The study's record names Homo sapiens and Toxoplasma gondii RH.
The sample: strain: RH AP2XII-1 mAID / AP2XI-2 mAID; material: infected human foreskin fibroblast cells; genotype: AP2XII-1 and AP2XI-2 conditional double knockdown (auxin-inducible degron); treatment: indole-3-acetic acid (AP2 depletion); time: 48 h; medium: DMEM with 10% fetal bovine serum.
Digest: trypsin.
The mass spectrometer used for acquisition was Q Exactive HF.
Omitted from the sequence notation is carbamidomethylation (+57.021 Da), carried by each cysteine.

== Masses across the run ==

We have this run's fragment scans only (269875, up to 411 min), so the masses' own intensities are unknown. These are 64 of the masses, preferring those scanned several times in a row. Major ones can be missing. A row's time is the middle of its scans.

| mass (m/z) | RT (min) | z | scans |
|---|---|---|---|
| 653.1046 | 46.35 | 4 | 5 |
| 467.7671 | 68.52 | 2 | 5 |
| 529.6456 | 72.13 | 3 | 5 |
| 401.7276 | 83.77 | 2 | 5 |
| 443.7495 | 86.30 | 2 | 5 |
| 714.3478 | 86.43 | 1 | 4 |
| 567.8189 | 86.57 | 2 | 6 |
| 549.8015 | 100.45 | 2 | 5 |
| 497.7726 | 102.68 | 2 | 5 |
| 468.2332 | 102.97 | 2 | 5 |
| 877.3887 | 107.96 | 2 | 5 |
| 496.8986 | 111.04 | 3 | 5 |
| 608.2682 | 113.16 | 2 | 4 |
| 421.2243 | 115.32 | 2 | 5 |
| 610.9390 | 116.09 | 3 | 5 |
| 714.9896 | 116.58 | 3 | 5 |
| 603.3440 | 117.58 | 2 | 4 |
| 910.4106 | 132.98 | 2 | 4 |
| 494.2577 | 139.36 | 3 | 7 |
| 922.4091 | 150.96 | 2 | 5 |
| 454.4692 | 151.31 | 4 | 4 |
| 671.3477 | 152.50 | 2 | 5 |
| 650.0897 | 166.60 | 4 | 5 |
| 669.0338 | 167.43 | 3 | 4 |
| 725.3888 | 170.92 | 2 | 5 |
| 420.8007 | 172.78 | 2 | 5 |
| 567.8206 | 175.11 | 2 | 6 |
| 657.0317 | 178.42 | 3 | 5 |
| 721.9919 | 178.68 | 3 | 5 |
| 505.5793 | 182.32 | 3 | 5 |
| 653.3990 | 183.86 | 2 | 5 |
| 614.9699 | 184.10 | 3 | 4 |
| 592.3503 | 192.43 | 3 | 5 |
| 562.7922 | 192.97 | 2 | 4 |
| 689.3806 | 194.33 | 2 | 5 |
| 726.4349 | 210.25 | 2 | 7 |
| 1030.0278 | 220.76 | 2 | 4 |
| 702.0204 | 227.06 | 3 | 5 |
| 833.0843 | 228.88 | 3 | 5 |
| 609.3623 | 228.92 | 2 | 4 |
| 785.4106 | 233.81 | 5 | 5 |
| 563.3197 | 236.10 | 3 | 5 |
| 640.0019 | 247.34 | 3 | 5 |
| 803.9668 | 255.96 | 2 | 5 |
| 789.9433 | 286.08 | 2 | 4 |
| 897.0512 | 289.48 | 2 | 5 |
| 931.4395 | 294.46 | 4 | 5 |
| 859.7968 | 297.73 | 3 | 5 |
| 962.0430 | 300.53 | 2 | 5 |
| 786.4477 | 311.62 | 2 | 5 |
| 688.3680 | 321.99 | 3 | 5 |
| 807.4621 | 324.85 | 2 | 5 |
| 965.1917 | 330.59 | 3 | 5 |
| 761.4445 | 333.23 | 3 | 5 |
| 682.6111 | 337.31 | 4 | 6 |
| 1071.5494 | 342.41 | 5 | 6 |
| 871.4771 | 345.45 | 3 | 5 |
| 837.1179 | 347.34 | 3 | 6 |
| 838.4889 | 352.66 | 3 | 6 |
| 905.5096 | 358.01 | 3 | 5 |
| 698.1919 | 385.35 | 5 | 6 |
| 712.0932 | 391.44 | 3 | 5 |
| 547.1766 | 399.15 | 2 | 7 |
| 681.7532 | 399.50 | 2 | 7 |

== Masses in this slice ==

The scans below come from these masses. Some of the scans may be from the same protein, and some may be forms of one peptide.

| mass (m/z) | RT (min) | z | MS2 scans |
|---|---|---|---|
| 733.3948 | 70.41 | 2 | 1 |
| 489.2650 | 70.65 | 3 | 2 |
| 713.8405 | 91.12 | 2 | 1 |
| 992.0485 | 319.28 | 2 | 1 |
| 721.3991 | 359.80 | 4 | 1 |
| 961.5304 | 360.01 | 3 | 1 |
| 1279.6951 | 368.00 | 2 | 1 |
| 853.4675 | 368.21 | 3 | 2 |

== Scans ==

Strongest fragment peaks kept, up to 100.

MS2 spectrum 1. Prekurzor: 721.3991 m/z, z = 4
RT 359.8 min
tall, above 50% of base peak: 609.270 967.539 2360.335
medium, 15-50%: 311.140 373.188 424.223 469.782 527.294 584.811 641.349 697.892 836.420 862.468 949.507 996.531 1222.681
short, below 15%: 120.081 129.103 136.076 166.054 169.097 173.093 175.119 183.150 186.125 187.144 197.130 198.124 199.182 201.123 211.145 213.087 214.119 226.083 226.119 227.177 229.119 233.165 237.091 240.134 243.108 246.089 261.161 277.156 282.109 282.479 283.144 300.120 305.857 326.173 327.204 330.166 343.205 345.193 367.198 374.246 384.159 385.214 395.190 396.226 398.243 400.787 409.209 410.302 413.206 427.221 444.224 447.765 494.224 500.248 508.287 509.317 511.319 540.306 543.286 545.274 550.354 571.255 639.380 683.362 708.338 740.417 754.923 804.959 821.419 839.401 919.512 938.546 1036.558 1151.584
Marked peaks:
* 175.119 = y1 +R
* 343.205 = y3 +PA
* 938.546 = y8
* 469.782 = y8++
* 527.294 = y9++ +D
* 584.811 = y10++ +D
* 641.349 = y11++ +I
* 697.892 = y12++ +L
* 804.959 = y14++ +TL
* 862.468 = y15++ +D
* 967.539 = y17++ +PL
* 311.140 = b2 +YF
* 424.223 = b3 +I
* 836.420 = b7
* 949.507 = b8 +L
* 1036.558 = y9-NH3
* 1151.584 = y10-NH3
* 283.144 = a2
* 396.226 = a3
* 169.097 = int PA
* 183.150 = int LP-CO
* 199.182 = int IL-CO
* 201.123 = int SL
* 211.145 = int LP
* 213.087 = int PD
* 227.177 = int IL
* 229.119 = int LD
* 233.165 = int FI-CO
* 261.161 = int FI
* 282.109 = int PDS-H2O
* 300.120 = int PDS
* 326.173 = int LPD
* 330.166 = int LDT
* 374.246 = int FIL
* 413.206 = int LPDS
* 427.221 = int PLDT
* 540.306 = int PLDTL
* 120.081 = F immonium
* 136.076 = Y immonium
Top candidate: YFILPDSLPLDTLLIDDTPLQRPAR (near certain)
Source protein: Small nuclear ribonucleoprotein Sm D1 (BN1205_085650, B9Q1R0, Toxoplasma gondii)
Probably mixed in: VNIAIQTIMNQLIVPQFAM(+15.99), charge 3, m/z 720.72; its peaks: y1 166.054, b2 214.119, y2 237.091, b3 327.204, y3 384.159, b4 398.243, y5 609.270, b6 639.380, y6 708.338, y7 821.419

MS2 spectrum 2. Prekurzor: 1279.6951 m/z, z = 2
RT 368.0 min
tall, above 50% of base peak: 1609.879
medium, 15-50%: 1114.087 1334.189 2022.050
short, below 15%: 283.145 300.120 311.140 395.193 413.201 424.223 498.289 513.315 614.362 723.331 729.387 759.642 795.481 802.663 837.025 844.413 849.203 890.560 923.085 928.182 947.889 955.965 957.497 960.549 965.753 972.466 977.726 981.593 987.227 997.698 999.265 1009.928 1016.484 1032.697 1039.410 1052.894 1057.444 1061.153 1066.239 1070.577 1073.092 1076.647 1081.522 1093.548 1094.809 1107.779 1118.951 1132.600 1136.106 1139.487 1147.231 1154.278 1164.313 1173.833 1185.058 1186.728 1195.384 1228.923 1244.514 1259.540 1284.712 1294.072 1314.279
Compared with scan 1, the neutral mass is about 324.19 Da lighter. The peaks in common include that scan's b2 and b3. Moved by the same mass: scan 1's y8 to 614.362 (y5 here).
Marked peaks:
* 513.315 = y4
* 614.362 = y5 +T
* 729.387 = y6 +D
* 844.413 = y7 +D
* 957.497 = y8 +I
* 1070.577 = y9 +L
* 1284.712 = y11 +TL
* 1609.879 = y14 +PLD
* 2022.050 = y18
* 311.140 = b2 +YF
* 424.223 = b3 +I
* 283.145 = a2
* 300.120 = int PDS
* 413.201 = int LPDS
Top candidate: YFILPDSLPLDTLLIDDTPLQR (near certain)
Source protein: Small nuclear ribonucleoprotein Sm D1 (BN1205_085650, B9Q1R0, Toxoplasma gondii)

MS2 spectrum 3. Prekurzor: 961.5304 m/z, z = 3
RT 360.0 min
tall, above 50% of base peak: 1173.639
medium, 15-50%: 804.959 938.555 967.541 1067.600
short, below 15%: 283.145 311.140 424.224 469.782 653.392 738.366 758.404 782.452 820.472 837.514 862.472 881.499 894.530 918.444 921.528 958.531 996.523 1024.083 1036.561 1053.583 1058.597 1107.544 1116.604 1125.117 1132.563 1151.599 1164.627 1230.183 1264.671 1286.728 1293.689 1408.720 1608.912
The same neutral mass as scan 1, at another charge and at about the same time. Recurring here: that scan's b2, b3, y8, y8++, y14++, y15++ and y17++.
Marked peaks:
* 837.514 = y7
* 938.555 = y8 +T
* 469.782 = y8++
* 1053.583 = y9 +D
* 1608.912 = y14
* 804.959 = y14++
* 862.472 = y15++ +D
* 967.541 = y17++ +PL
* 1024.083 = y18++ +L
* 1067.600 = y19++ +S
* 1125.117 = y20++ +D
* 1173.639 = y21++ +P
* 1230.183 = y22++ +L
* 1286.728 = y23++ +I
* 311.140 = b2 +YF
* 424.224 = b3 +I
* 921.528 = y8-NH3
* 1036.561 = y9-NH3
* 1264.671 = y11-NH3
* 958.531 = y17-H2O++
* 1058.597 = y19-H2O++
* 1116.604 = y20-NH3++
* 1164.627 = y21-H2O++
* 283.145 = a2
* 653.392 = int PLDTLL
Top candidate: YFILPDSLPLDTLLIDDTPLQRPAR (near certain)
Source protein: Small nuclear ribonucleoprotein Sm D1 (BN1205_085650, B9Q1R0, Toxoplasma gondii)

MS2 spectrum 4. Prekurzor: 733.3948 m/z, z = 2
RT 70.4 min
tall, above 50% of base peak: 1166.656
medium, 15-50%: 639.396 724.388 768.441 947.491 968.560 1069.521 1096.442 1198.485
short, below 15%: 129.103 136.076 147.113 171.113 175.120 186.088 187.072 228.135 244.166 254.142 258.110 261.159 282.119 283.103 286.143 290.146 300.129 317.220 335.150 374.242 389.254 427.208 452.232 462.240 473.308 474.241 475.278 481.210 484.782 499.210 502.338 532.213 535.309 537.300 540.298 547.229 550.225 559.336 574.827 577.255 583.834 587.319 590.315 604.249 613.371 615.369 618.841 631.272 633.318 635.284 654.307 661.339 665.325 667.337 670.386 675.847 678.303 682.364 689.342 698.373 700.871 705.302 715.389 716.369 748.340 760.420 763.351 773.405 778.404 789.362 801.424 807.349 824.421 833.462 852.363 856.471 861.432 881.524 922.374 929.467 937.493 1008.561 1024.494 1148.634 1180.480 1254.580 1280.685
Marked peaks:
* 175.120 = y1 +R
* 389.254 = y3 +TI
* 502.338 = y4 +L
* 639.396 = y5 +H
* 768.441 = y6 +E
* 881.524 = y7 +L
* 968.560 = y8 +S
* 484.782 = y8++
* 535.309 = y9++ +T
* 1166.656 = y10 +P
* 583.834 = y10++
* 186.088 = b2 +QG
* 300.129 = b3 +N
* 574.827 = y10-H2O++
* 282.119 = b3-H2O
* 283.103 = b3-NH3
* 481.210 = b5-NH3
* 724.388 = p-H2O++
* 286.143 = int PTS
* 665.325 = int PTSLEH
Top candidate: QGNPTSLEHLTIR (near certain)
Source protein: Small nuclear ribonucleoprotein Sm D1 (BN1205_085650, B9Q1R0, Toxoplasma gondii)

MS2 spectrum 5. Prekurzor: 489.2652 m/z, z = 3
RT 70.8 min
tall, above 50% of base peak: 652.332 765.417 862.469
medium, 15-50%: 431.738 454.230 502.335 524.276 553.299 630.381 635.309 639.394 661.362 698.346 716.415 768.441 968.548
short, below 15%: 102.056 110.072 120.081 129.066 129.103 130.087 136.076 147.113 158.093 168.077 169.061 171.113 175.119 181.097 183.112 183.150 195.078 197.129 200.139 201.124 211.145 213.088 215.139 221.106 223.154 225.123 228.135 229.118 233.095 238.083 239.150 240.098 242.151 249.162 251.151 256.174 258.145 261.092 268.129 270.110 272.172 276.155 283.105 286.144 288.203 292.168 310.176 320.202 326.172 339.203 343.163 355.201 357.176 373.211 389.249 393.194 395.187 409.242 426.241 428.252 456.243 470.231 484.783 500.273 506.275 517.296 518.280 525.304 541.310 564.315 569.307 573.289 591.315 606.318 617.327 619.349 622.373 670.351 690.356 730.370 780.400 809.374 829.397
Same neutral mass as scan 4, in a different charge state and at about the same time. The peaks in common include that scan's y1, y3, y4, y5, y6, y8 and y8++.
Marked peaks:
* 175.119 = y1 +R
* 288.203 = y2 +I
* 389.249 = y3 +T
* 502.335 = y4 +L
* 639.394 = y5 +H
* 320.202 = y5++
* 768.441 = y6 +E
* 968.548 = y8 +SL
* 484.783 = y8++
* 698.346 = b7
* 622.373 = y5-NH3
* 168.077 = b2-H2O
* 169.061 = b2-NH3
* 283.105 = b3-NH3
* 809.374 = b8-H2O
* 158.093 = a2
* 670.351 = a7
* 102.056 = E immonium
* 110.072 = H immonium
Top candidate: QGNPTSLEHLTIR (near certain)
Source protein: Small nuclear ribonucleoprotein Sm D1 (BN1205_085650, B9Q1R0, Toxoplasma gondii)

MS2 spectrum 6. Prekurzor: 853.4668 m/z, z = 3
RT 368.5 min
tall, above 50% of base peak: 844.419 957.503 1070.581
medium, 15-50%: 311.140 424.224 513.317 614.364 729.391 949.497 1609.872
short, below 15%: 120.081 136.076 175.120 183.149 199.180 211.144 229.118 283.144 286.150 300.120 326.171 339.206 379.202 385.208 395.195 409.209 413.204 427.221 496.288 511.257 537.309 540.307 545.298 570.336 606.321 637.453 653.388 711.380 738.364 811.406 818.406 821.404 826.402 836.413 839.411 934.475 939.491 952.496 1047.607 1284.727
Same neutral mass as scan 2, in a different charge state and at about the same time. Recurring here: that scan's y4, y5, y6, y7, y8, y9, y11 and y14.
Marked peaks:
* 175.120 = y1 +R
* 513.317 = y4 +PLQ
* 614.364 = y5 +T
* 729.391 = y6 +D
* 844.419 = y7 +D
* 957.503 = y8 +I
* 1070.581 = y9 +L
* 1284.727 = y11 +TL
* 1609.872 = y14 +PLD
* 311.140 = b2 +YF
* 424.224 = b3 +I
* 537.309 = b4 +L
* 836.413 = b7 +PDS
* 949.497 = b8 +L
* 286.150 = y2-NH3
* 496.288 = y4-NH3
* 711.380 = y6-H2O
* 826.402 = y7-H2O
* 939.491 = y8-H2O
* 818.406 = b7-H2O
* 283.144 = a2
* 183.149 = int LP-CO
* 211.144 = int LP
* 229.118 = int LD
* 300.120 = int PDS
* 326.171 = int LPD
* 339.206 = int PLQ
* 413.204 = int LPDS
* 427.221 = int PLDT
* 540.307 = int PLDTL
* 653.388 = int PLDTLL
* 120.081 = F immonium
* 136.076 = Y immonium
Top candidate: YFILPDSLPLDTLLIDDTPLQR (near certain)
Source protein: Small nuclear ribonucleoprotein Sm D1 (BN1205_085650, B9Q1R0, Toxoplasma gondii)

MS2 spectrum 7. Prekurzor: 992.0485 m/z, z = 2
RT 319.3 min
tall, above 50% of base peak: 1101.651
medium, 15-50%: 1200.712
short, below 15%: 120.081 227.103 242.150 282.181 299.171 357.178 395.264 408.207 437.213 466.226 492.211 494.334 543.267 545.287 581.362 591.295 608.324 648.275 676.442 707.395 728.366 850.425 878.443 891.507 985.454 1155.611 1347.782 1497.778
Marked peaks:
* 408.207 = y4
* 608.324 = y6 +SL
* 707.395 = y7 +V
* 891.507 = y9 +AL
* 1101.651 = y11 +PL
* 1200.712 = y12 +V
* 1347.782 = y13 +F
* 591.295 = y6-NH3
* 357.178 = b4-H2O
* 282.181 = int PLA
* 395.264 = int PLAL
* 494.334 = int PLALV
* 581.362 = int PLALVS
* 120.081 = F immonium
Top candidate: VSSTGGFFVPLALVSLSSSK (very likely)
Source protein: Uncharacterized protein (TGVEG_248770, A0A125YLP1, Toxoplasma gondii)

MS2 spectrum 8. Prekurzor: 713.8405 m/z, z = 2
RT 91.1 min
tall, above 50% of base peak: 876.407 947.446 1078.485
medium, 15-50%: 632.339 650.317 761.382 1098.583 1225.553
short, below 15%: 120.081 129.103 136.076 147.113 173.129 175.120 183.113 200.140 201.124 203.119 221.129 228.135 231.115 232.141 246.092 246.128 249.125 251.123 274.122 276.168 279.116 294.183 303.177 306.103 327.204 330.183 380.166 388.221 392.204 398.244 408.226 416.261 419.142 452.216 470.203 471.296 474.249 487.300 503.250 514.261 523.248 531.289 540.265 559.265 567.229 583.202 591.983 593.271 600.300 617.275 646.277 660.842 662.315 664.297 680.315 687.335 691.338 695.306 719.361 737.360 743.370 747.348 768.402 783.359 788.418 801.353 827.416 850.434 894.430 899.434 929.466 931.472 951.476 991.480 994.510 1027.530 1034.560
Marked peaks:
* 175.120 = y1 +R
* 232.141 = y2 +G
* 303.177 = y3 +A
* 416.261 = y4 +L
* 531.289 = y5 +D
* 632.339 = y6 +T
* 761.382 = y7 +E
* 876.407 = y8 +D
* 947.446 = y9 +A
* 1078.485 = y10 +M
* 1225.553 = y11 +F
* 201.124 = b2 +VT
* 514.261 = y5-NH3
* 743.370 = y7-H2O
* 183.113 = b2-H2O
* 330.183 = b3-H2O
* 173.129 = a2
* 221.129 = int TF-CO
* 231.115 = int TF-H2O
* 249.125 = int TF
* 251.123 = int FM-CO
* 279.116 = int FM
* 380.166 = int TFM
* 120.081 = F immonium
Top candidate: VTFMADETDLAGR with an M+1 precursor (very likely)
Source protein: Ribosomal protein RPS28 (TGVEG_209290, A0A125YJ29, Toxoplasma gondii)

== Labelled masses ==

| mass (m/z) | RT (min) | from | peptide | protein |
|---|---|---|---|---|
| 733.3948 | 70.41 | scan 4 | QGNPTSLEHLTIR | Small nuclear ribonucleoprotein Sm D1 (B9Q1R0) |
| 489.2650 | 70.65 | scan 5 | QGNPTSLEHLTIR | Small nuclear ribonucleoprotein Sm D1 (B9Q1R0) |
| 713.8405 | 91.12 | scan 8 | VTFMADETDLAGR with an M+1 precursor | Ribosomal protein RPS28 (A0A125YJ29) |
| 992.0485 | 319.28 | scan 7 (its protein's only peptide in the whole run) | VSSTGGFFVPLALVSLSSSK | Uncharacterized protein (A0A125YLP1) (rests on one peptide) |
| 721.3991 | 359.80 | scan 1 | YFILPDSLPLDTLLIDDTPLQRPAR | Small nuclear ribonucleoprotein Sm D1 (B9Q1R0) |
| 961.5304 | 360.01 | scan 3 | YFILPDSLPLDTLLIDDTPLQRPAR | Small nuclear ribonucleoprotein Sm D1 (B9Q1R0) |
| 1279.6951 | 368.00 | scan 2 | YFILPDSLPLDTLLIDDTPLQR | Small nuclear ribonucleoprotein Sm D1 (B9Q1R0) |
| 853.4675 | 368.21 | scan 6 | YFILPDSLPLDTLLIDDTPLQR | Small nuclear ribonucleoprotein Sm D1 (B9Q1R0) |

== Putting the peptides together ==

- Scans 1, 2, 3, 4, 5 and 6: 3 peptides of Small nuclear ribonucleoprotein Sm D1 (BN1205_085650, B9Q1R0, Toxoplasma gondii). These scans cover residues 49-61 and 67-91 of its 121 residues.